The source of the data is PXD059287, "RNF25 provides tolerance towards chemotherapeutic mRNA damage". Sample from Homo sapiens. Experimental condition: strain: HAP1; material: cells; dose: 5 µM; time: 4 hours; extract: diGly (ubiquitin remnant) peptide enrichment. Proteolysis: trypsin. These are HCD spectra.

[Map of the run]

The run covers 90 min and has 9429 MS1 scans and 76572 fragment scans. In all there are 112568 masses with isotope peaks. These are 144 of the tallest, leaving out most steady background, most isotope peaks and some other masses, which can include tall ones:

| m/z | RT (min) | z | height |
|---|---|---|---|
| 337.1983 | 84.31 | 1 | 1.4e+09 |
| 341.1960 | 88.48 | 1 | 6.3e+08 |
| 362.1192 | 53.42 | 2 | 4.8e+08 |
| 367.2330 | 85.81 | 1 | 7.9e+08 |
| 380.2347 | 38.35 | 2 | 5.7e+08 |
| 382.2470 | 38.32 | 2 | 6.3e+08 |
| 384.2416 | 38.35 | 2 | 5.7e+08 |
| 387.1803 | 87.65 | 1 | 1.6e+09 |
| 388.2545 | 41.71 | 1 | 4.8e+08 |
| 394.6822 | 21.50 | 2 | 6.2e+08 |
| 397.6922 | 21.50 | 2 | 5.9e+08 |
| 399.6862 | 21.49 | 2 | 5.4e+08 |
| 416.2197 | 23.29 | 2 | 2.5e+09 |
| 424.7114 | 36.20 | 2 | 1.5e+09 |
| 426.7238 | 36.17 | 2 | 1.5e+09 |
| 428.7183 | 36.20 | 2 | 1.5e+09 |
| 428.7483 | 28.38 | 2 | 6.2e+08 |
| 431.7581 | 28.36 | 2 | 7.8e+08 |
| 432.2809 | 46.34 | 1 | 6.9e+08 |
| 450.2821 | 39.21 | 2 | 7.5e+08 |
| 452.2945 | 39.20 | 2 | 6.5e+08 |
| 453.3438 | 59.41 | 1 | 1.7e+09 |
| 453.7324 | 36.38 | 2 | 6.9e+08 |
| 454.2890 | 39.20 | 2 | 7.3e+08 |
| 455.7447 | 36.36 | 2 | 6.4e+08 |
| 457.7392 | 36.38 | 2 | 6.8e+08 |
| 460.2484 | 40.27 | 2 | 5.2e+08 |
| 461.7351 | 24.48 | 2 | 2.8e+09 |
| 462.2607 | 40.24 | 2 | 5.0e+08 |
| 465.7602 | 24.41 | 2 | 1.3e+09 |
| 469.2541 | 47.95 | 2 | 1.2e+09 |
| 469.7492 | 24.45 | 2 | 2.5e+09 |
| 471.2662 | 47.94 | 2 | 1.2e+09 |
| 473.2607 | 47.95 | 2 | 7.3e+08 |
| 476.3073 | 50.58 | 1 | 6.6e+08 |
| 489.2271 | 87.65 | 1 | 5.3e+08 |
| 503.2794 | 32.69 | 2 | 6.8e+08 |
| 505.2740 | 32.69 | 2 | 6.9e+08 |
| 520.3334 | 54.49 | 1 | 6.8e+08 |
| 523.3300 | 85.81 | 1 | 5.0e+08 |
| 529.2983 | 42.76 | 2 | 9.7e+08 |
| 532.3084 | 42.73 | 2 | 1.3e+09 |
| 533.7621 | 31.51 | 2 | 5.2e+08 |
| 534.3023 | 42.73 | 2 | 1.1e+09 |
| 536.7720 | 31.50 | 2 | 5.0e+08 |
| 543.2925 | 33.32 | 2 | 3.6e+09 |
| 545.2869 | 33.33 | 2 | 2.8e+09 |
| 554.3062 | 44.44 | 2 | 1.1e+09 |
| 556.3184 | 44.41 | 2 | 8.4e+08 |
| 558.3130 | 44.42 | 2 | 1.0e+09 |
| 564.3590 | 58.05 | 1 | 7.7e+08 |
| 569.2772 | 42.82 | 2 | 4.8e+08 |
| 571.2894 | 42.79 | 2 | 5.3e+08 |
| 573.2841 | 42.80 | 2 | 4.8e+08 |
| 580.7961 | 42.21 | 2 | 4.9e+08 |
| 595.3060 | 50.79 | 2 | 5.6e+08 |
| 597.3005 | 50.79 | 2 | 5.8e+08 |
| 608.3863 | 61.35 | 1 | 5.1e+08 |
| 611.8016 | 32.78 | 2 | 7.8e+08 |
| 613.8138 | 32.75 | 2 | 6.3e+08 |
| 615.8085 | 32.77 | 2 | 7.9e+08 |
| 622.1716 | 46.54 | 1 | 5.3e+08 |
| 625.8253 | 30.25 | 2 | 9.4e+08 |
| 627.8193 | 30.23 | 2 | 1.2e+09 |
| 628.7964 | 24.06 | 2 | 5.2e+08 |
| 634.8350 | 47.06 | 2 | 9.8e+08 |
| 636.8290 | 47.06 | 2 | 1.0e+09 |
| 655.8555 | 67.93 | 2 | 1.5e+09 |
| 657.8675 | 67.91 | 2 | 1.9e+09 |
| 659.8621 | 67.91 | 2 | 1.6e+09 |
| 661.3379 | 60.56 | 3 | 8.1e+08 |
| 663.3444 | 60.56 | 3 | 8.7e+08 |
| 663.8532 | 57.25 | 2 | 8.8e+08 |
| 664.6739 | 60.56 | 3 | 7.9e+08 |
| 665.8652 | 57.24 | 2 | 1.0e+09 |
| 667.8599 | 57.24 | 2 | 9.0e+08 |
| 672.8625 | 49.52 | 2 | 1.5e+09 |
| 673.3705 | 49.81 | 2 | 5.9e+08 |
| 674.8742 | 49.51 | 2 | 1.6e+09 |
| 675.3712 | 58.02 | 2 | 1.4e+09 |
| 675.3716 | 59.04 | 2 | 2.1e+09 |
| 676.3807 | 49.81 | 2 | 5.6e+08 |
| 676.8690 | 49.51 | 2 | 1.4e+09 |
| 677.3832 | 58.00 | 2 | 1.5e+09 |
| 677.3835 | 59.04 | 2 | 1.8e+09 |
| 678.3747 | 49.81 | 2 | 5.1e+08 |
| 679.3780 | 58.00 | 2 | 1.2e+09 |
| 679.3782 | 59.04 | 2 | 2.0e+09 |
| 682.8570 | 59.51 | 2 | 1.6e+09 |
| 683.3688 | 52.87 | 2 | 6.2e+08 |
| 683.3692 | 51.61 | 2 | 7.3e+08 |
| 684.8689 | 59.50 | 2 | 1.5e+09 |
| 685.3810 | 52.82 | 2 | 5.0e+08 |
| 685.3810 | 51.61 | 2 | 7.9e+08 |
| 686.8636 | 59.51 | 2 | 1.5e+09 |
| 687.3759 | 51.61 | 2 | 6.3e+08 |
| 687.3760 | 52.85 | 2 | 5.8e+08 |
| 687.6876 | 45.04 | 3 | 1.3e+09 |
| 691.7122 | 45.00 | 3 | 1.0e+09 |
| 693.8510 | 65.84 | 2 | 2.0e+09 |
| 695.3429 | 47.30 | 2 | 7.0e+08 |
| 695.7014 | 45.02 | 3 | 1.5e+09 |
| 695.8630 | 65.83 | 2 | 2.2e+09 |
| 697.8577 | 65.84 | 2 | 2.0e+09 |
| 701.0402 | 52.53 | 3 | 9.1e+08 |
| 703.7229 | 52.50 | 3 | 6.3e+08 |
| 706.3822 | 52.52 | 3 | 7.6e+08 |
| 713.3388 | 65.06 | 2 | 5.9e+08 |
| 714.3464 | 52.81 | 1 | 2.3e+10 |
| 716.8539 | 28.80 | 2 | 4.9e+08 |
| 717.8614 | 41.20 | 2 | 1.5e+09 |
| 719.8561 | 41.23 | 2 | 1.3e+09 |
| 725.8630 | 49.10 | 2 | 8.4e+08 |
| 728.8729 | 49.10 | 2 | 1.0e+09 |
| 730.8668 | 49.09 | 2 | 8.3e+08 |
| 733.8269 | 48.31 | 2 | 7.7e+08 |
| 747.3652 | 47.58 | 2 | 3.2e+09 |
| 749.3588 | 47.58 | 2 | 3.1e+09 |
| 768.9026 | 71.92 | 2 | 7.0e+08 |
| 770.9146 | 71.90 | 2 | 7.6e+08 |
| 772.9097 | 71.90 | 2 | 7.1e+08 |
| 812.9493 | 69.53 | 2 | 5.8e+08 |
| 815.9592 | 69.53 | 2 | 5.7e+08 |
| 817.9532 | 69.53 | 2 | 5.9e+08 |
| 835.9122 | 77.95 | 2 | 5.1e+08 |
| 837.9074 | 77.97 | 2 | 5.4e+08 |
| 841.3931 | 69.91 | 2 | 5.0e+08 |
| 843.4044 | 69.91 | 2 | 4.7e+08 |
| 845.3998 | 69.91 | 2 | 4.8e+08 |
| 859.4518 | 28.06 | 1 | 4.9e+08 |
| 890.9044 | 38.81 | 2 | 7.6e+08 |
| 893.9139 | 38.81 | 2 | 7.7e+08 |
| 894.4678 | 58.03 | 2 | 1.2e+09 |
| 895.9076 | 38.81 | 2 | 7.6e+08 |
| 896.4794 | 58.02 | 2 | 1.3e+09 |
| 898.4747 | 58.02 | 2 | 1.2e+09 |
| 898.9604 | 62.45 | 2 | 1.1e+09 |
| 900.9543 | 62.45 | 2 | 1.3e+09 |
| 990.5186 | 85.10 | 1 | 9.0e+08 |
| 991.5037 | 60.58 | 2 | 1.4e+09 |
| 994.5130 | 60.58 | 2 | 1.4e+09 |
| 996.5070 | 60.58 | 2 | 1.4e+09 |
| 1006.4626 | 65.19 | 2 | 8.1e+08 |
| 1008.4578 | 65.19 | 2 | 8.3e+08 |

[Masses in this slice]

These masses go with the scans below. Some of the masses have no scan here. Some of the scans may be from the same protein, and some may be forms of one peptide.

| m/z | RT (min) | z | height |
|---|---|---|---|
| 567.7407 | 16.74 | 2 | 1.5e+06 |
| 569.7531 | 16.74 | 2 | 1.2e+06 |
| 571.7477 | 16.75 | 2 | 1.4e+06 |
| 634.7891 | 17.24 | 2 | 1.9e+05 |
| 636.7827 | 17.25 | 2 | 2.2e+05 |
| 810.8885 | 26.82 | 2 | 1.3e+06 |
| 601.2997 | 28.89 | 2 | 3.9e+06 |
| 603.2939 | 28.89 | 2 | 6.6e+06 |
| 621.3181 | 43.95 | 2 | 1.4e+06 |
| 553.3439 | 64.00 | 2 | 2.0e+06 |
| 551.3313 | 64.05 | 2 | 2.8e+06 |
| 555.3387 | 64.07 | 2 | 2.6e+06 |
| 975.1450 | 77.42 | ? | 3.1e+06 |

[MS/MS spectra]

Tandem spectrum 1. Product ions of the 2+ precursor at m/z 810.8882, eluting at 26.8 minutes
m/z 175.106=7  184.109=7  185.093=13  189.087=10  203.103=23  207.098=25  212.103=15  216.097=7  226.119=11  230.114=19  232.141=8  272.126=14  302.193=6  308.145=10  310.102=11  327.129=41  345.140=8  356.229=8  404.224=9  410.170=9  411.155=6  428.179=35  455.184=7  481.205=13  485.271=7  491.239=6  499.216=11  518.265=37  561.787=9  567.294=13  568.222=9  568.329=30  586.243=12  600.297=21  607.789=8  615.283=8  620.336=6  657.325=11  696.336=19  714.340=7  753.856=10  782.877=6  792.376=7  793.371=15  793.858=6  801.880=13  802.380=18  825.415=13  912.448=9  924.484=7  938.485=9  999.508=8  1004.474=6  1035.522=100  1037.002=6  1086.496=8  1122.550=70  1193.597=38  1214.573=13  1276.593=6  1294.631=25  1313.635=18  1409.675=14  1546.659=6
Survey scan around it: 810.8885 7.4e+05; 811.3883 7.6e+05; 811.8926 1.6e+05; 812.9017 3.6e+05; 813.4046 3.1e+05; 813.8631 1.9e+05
Top candidate: K[+114.0429]LEDPQSSSQVTTS, probability 0.99
Assignments:
- y2-H2O, 189.087
- y2, 207.098
- y3, 308.145
- b2, 356.229
- internal-DPQS, 428.179
- b3, 485.271
- b8-H2O++, 491.239
- b4, 600.297
- b10++, 607.789
- b11++, 657.325
- precursor-H2O++, 801.880
- precursor-NH3++, 802.380
- b6, 825.415
- b7, 912.448
- b9, 1086.496
- b10, 1214.573
- b11, 1313.635

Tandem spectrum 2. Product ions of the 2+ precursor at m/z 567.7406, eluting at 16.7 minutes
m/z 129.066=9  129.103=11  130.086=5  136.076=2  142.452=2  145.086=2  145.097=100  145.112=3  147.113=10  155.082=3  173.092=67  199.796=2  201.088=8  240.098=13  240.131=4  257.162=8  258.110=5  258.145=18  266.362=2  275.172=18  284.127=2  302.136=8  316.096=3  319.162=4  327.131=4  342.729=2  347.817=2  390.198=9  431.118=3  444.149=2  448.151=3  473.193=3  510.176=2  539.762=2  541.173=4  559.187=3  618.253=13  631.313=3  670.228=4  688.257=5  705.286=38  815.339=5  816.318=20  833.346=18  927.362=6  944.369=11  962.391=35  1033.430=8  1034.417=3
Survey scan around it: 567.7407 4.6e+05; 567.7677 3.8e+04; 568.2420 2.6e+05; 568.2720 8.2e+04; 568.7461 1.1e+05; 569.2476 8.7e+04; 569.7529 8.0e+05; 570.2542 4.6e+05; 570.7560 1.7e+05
Top candidate: TAEQSC[+125.0477]DQK, probability 0.90
Assignments:
- y1-H2O, 129.103
- y1-NH3, 130.086
- a2, 145.097
- y1, 147.113
- b2-H2O, 155.082
- b2, 173.092
- internal-AE, 201.088
- internal-EQ-H2O, 240.098
- y2-H2O, 257.162
- internal-EQ, 258.110
- y2-NH3, 258.145
- y2, 275.172
- b3-H2O, 284.127
- b3, 302.136
- internal-SC[+125.0477], 316.096
- y3, 390.198
- y4, 618.253
- y5-NH3, 688.257
- y5, 705.286
- y6-H2O, 815.339
- y6-NH3, 816.318
- y6, 833.346
- y7-H2O, 944.369
- y7, 962.391
- y8, 1033.430

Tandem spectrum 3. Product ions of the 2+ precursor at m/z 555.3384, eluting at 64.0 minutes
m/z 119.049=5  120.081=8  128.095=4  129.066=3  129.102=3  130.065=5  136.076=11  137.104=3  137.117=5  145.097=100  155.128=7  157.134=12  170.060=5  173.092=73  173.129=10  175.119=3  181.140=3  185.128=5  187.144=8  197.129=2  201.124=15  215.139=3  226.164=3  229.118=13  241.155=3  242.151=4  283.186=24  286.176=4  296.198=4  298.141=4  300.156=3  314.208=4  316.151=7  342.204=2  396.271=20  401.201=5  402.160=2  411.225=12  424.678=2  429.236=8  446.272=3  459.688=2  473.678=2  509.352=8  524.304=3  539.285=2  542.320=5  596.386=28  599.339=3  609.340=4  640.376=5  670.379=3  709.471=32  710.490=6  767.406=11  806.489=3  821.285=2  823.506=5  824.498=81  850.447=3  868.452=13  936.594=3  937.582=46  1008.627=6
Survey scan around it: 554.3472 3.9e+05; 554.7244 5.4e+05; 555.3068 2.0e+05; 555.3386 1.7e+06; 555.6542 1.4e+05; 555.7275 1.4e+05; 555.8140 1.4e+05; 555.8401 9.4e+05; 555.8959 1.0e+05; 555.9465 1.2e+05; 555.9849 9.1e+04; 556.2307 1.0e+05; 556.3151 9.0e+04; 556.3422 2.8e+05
Top candidate: TAIDLSLLGAK[+8.0142], probability 0.99
Assignments:
- internal-GA, 129.066
- y1-H2O, 137.117
- a2, 145.097
- y1, 155.128
- internal-AI-CO, 157.134
- b2, 173.092
- internal-LS-CO, 173.129
- internal-AI, 185.128
- internal-LS, 201.124
- y2, 226.164
- internal-ID, 229.118
- internal-LGA, 242.151
- y3, 283.186
- b3, 286.176
- internal-LSL-H2O, 296.198
- internal-DLS-H2O, 298.141
- internal-AID, 300.156
- internal-LSL, 314.208
- internal-DLS, 316.151
- internal-IDL, 342.204
- y4, 396.271
- b4, 401.201
- internal-IDLS, 429.236
- y5, 509.352
- y6, 596.386
- y7, 709.471
- y8-H2O, 806.489
- y8, 824.498
- y9, 937.582
- y10, 1008.627

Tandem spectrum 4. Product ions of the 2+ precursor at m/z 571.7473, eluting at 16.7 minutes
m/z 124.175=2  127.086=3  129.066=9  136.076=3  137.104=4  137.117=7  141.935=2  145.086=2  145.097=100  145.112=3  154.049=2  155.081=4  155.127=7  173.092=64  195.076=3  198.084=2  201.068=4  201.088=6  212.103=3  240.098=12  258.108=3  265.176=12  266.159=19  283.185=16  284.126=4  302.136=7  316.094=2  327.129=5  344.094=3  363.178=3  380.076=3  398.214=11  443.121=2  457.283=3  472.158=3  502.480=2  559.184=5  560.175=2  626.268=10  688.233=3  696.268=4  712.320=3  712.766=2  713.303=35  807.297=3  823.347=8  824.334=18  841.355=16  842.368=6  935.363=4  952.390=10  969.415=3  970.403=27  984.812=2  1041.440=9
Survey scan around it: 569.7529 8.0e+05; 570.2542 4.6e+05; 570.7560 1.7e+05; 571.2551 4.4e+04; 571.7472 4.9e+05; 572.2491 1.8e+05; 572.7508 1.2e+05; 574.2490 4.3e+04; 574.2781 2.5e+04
Against scan 2, the neutral mass is about 8.01 Da heavier. Recurring here: that scan's b2 and b3. Moved by the same mass: scan 2's y1 to 155.127, y2 to 283.185, y3 to 398.214, y4 to 626.268, y5 to 713.303.
Top candidate: TAEQSC[+125.0477]DQK[+8.0142], probability 0.90
Assignments:
- y1-H2O, 137.117
- a2, 145.097
- b2-H2O, 155.081
- y1, 155.127
- b2, 173.092
- internal-AE, 201.088
- internal-EQ-H2O, 240.098
- internal-EQ, 258.108
- y2-H2O, 265.176
- y2-NH3, 266.159
- y2, 283.185
- b3-H2O, 284.126
- b3, 302.136
- internal-SC[+125.0477], 316.094
- internal-C[+125.0477]D, 344.094
- y3, 398.214
- internal-QSC[+125.0477]D, 559.184
- y4, 626.268
- y5-NH3, 696.268
- y5, 713.303
- y6-H2O, 823.347
- y6-NH3, 824.334
- y6, 841.355
- y7-H2O, 952.390
- y7, 970.403
- y8, 1041.440

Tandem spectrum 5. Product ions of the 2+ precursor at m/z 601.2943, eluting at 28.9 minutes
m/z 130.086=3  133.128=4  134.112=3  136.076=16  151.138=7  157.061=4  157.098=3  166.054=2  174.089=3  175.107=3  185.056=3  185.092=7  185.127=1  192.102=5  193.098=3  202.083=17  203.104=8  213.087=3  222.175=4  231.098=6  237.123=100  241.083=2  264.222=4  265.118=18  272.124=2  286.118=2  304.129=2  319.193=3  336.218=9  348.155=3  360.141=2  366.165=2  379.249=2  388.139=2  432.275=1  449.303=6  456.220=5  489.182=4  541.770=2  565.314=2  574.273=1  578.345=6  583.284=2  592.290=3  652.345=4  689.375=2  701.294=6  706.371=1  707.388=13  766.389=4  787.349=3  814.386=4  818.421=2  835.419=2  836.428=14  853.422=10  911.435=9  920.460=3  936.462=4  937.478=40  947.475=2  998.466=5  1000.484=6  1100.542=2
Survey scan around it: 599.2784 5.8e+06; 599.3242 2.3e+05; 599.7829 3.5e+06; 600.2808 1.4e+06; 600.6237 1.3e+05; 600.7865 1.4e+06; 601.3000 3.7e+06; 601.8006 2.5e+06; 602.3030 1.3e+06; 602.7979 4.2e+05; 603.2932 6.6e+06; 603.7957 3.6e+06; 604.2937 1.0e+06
Top candidate: TYTEEELNAK[+4.0251], probability 0.90
Assignments:
- y1-H2O, 133.128
- y1-NH3, 134.112
- imm(Y), 136.076
- y1, 151.138
- internal-TE-CO, 203.104
- internal-TE-H2O, 213.087
- y2, 222.175
- internal-TE, 231.098
- a2, 237.123
- b2, 265.118
- y3-NH3, 319.193
- y3, 336.218
- b3-H2O, 348.155
- internal-TEE, 360.141
- b3, 366.165
- y4-NH3, 432.275
- y4, 449.303
- internal-TEEE, 489.182
- y9-H2O++, 541.770
- y5, 578.345
- precursor-H2O++, 592.290
- y6-H2O, 689.375
- y6, 707.388
- y7-H2O, 818.421
- y7, 836.428
- y8-NH3, 920.460
- y8, 937.478
- y9, 1100.542

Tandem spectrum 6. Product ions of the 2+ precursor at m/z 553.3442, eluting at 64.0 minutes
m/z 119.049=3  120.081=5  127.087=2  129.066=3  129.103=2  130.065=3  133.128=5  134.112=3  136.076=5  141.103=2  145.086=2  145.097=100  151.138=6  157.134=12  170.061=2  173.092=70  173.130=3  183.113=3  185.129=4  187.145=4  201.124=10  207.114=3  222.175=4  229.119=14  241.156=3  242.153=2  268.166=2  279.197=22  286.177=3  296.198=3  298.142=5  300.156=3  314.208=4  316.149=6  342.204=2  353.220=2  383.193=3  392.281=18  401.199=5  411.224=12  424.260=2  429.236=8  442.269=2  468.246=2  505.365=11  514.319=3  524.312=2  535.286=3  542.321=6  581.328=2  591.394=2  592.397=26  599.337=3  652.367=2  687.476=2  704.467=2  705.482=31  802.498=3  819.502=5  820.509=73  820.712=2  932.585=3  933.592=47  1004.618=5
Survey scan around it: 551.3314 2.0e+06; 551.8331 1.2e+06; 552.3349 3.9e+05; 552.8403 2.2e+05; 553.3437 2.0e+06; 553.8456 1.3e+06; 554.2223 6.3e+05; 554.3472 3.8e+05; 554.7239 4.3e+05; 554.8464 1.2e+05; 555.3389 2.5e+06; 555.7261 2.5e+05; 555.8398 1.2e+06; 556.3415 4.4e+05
Against scan 3, this peptide measures about 3.99 Da lighter. The peaks in common include scan 3's b2, b3 and b4. Moved by the same mass: that scan's y1 to 151.138, y2 to 222.175, y3 to 279.197, y4 to 392.281, y5 to 505.365.
Top candidate: TAIDLSLLGAK[+4.0251], probability 0.99
Assignments:
- internal-GA, 129.066
- y1-H2O, 133.128
- y1-NH3, 134.112
- a2, 145.097
- y1, 151.138
- internal-AI-CO, 157.134
- b2, 173.092
- internal-LS-CO, 173.130
- internal-LS-H2O, 183.113
- internal-AI, 185.129
- internal-LS, 201.124
- y2, 222.175
- internal-ID, 229.119
- b3-H2O, 268.166
- y3, 279.197
- b3, 286.177
- internal-LSL-H2O, 296.198
- internal-DLS-H2O, 298.142
- internal-AID, 300.156
- internal-LSL, 314.208
- internal-DLS, 316.149
- internal-IDL, 342.204
- b4-H2O, 383.193
- y4, 392.281
- b4, 401.199
- internal-IDLS, 429.236
- y5, 505.365
- y6, 592.397
- y7-H2O, 687.476
- y7, 705.482
- y8-H2O, 802.498
- y8, 820.509
- y9, 933.592

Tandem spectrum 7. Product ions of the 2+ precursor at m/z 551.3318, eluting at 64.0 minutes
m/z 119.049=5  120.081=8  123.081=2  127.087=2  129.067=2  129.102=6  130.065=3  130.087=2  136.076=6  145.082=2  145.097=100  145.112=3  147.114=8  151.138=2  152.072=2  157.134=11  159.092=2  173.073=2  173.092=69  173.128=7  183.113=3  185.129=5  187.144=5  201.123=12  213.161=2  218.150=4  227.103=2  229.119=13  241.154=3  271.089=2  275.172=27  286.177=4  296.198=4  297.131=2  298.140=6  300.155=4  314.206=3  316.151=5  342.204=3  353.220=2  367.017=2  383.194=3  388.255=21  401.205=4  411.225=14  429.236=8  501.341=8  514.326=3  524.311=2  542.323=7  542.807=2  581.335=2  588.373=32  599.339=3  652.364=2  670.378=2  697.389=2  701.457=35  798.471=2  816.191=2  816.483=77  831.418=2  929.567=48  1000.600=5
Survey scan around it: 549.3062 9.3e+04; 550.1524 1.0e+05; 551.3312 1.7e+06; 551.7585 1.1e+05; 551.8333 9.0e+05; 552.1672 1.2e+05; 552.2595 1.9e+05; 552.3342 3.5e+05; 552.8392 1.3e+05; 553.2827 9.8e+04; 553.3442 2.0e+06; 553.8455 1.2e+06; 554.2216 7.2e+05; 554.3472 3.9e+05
Compared with scan 6, the neutral mass is about 4.02 Da lighter. The peaks in common include scan 6's b2, b3 and b4. Moved by the same mass: that scan's y1 to 147.114, y2 to 218.150, y3 to 275.172, y4 to 388.255, y5 to 501.341.
Top candidate: TAIDLSLLGAK, probability 0.99
Assignments:
- internal-GA, 129.067
- y1-H2O, 129.102
- y1-NH3, 130.087
- a2, 145.097
- y1, 147.114
- internal-AI-CO, 157.134
- b2, 173.092
- internal-AI, 185.129
- y2-NH3, 201.123
- y2, 218.150
- internal-ID, 229.119
- y3, 275.172
- b3, 286.177
- internal-LSL-H2O, 296.198
- internal-DLS-H2O, 298.140
- internal-AID, 300.155
- internal-LSL, 314.206
- internal-DLS, 316.151
- internal-IDL, 342.204
- b4-H2O, 383.194
- y4, 388.255
- b4, 401.205
- internal-IDLS, 429.236
- y5, 501.341
- precursor-H2O++, 542.323
- y6, 588.373
- y7, 701.457
- y8-H2O, 798.471
- y8, 816.483
- y9, 929.567
- y10, 1000.600

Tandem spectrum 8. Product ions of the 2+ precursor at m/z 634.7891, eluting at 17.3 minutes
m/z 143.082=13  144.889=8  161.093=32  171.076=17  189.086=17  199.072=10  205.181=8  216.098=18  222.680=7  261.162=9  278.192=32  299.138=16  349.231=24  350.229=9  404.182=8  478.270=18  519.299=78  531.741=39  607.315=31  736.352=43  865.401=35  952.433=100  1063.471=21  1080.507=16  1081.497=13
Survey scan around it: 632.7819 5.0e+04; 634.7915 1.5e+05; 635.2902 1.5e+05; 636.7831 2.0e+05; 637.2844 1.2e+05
Top candidate: TSQSEEEEAPR[+6.0201], probability 0.99
Assignments:
- a2, 161.093
- b2-H2O, 171.076
- b2, 189.086
- internal-SQ, 216.098
- y2-NH3, 261.162
- y2, 278.192
- b3-H2O, 299.138
- y3, 349.231
- b4, 404.182
- y4, 478.270
- y9-H2O++, 531.741
- y5, 607.315
- y6, 736.352
- y7, 865.401
- y8, 952.433
- y9-NH3, 1063.471
- y9, 1080.507

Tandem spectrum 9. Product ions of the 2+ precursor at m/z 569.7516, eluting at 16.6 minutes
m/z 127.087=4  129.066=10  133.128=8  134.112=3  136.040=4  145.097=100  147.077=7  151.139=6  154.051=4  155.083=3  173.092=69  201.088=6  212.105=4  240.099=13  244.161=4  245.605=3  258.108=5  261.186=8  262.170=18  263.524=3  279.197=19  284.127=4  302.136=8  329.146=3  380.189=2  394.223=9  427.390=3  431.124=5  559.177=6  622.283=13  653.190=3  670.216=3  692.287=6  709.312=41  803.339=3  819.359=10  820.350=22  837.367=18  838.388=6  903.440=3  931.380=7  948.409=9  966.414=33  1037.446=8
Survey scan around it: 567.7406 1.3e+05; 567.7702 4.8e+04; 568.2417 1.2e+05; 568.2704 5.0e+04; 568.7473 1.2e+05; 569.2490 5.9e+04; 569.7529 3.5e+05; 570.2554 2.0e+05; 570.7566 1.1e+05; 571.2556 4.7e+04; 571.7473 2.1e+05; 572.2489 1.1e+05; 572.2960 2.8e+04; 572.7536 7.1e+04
Relative to scan 2, this peptide measures about 4.02 Da heavier. Shared peaks include that scan's b2 and b3. Shifted by that mass: scan 2's y1 to 151.139, y2 to 279.197, y3 to 394.223, y4 to 622.283, y5 to 709.312.
Top candidate: TAEQSC[+125.0477]DQK[+4.0251], probability 0.90
Assignments:
- y1-H2O, 133.128
- y1-NH3, 134.112
- a2, 145.097
- y1, 151.139
- b2-H2O, 155.083
- b2, 173.092
- internal-AE, 201.088
- internal-EQ-H2O, 240.099
- internal-EQ, 258.108
- y2-H2O, 261.186
- y2-NH3, 262.170
- y2, 279.197
- b3-H2O, 284.127
- b3, 302.136
- internal-AEQ, 329.146
- y3, 394.223
- internal-SC[+125.0477]D, 431.124
- y4, 622.283
- y5-NH3, 692.287
- y5, 709.312
- y6-H2O, 819.359
- y6-NH3, 820.350
- y6, 837.367
- y7-H2O, 948.409
- y7, 966.414
- y8, 1037.446

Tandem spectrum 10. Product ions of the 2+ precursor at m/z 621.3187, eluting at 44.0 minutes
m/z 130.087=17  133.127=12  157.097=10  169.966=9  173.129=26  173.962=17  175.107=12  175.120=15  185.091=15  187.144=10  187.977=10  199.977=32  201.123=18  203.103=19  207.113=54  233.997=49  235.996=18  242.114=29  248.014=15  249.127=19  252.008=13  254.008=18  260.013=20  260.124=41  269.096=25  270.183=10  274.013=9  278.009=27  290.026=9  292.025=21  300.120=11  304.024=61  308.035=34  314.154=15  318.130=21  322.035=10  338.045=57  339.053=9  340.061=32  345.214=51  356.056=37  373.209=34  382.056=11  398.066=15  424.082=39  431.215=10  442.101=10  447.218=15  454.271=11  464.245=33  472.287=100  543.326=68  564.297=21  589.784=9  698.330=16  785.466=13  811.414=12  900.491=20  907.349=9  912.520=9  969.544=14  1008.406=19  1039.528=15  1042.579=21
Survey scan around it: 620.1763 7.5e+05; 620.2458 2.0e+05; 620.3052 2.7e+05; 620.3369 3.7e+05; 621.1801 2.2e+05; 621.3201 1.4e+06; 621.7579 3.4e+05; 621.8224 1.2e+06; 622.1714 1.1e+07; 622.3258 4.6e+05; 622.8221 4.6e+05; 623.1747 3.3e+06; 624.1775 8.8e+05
Top candidate: C[+125.0477]LDK[+114.0429]APTVR, probability 0.85; or something unlisted, probability 0.15
Assignments:
- y1, 175.120
- a2, 314.154
- y4, 472.287
- y5, 543.326
- y6, 785.466
- y7, 900.491

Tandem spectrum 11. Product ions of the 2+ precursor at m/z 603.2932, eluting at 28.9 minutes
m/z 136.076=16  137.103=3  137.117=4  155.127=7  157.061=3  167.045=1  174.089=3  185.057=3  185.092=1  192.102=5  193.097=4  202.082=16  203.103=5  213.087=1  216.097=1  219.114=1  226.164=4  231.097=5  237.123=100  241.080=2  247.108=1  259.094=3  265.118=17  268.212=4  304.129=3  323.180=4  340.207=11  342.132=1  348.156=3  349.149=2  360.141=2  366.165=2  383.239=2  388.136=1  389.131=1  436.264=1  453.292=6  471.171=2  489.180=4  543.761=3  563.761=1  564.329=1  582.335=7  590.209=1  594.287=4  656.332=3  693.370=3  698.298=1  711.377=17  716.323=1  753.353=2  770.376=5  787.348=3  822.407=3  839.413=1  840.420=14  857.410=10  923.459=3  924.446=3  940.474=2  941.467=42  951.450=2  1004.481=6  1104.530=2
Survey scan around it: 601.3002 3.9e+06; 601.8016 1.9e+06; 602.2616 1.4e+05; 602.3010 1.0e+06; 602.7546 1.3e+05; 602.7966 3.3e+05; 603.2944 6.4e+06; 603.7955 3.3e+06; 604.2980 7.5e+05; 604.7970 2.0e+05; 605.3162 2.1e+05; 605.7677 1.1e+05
Against scan 5, this peptide measures about 4.00 Da heavier. Recurring here: scan 5's b2 and b3. Shifted by that mass: that scan's y3 to 340.207, y4 to 453.292, y5 to 582.335, y6 to 711.377, y7 to 840.420.
Top candidate: TYTEEELNAK[+8.0142], probability 0.99
Assignments:
- imm(Y), 136.076
- y1-H2O, 137.117
- y1, 155.127
- internal-TE-CO, 203.103
- internal-TE-H2O, 213.087
- y2, 226.164
- internal-TE, 231.097
- a2, 237.123
- internal-EE-H2O, 241.080
- b2-H2O, 247.108
- internal-EE, 259.094
- b2, 265.118
- y3-NH3, 323.180
- y3, 340.207
- internal-TEE-H2O, 342.132
- b3-H2O, 348.156
- internal-TEE, 360.141
- b3, 366.165
- internal-EEE, 388.136
- y4-NH3, 436.264
- y4, 453.292
- internal-TEEE, 489.180
- y9-H2O++, 543.761
- y5-H2O, 564.329
- y5, 582.335
- precursor-H2O++, 594.287
- y6-H2O, 693.370
- y6, 711.377
- y7-H2O, 822.407
- y7, 840.420
- y8-H2O, 923.459
- y8-NH3, 924.446
- y8, 941.467
- y9, 1104.530

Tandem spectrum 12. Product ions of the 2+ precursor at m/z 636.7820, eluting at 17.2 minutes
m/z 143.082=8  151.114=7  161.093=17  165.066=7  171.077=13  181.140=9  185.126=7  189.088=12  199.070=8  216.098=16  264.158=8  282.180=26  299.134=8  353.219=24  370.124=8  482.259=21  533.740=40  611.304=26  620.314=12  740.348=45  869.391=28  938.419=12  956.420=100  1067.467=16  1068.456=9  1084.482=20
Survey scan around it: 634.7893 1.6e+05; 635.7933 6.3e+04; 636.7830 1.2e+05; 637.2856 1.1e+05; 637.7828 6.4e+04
Against scan 8, this peptide measures about 3.99 Da heavier. Recurring here: scan 8's b2. Moved by the same mass: scan 8's y2 to 282.180, y3 to 353.219, y4 to 482.259, y5 to 611.304, y6 to 740.348.
Top candidate: TSQSEEEEAPR[+10.0083], probability 0.99
Assignments:
- a2, 161.093
- b2-H2O, 171.077
- y1, 185.126
- b2, 189.088
- internal-SQ, 216.098
- y2, 282.180
- b3-H2O, 299.134
- y3, 353.219
- y4, 482.259
- y9-H2O++, 533.740
- y5, 611.304
- y6, 740.348
- y7, 869.391
- y8-H2O, 938.419
- y8, 956.420
- y9-NH3, 1067.467
- y9, 1084.482

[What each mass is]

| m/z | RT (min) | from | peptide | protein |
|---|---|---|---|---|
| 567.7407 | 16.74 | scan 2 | TAEQSC[+125.0477]DQK | UHRF1 |
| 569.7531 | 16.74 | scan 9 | TAEQSC[+125.0477]DQK[+4.0251] | UHRF1 |
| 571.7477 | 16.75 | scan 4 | TAEQSC[+125.0477]DQK[+8.0142] | UHRF1 |
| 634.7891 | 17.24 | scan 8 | TSQSEEEEAPR[+6.0201] | MICAL3 |
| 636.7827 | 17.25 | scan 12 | TSQSEEEEAPR[+10.0083] | MICAL3 |
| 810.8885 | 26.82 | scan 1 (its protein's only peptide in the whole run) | K[+114.0429]LEDPQSSSQVTTS | SLC19A2 (rests on one peptide) |
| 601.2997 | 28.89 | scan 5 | TYTEEELNAK[+4.0251] | MICAL3 |
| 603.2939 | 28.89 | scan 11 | TYTEEELNAK[+8.0142] | MICAL3 |
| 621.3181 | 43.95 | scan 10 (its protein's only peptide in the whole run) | C[+125.0477]LDK[+114.0429]APTVR | NCAPD3 (rests on one peptide) |
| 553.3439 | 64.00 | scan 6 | TAIDLSLLGAK[+4.0251] | MICAL3 |
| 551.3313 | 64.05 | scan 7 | TAIDLSLLGAK | MICAL3 |
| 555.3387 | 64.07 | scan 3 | TAIDLSLLGAK[+8.0142] | MICAL3 |
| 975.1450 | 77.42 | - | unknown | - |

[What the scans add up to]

- Scans 3, 5, 6, 7, 8, 11 and 12: 3 peptides of [F-actin]-monooxygenase MICAL3 (MICAL3, Q7RTP6). These scans cover residues 101-111, 684-694 and 1818-1827 of its 2002 residues.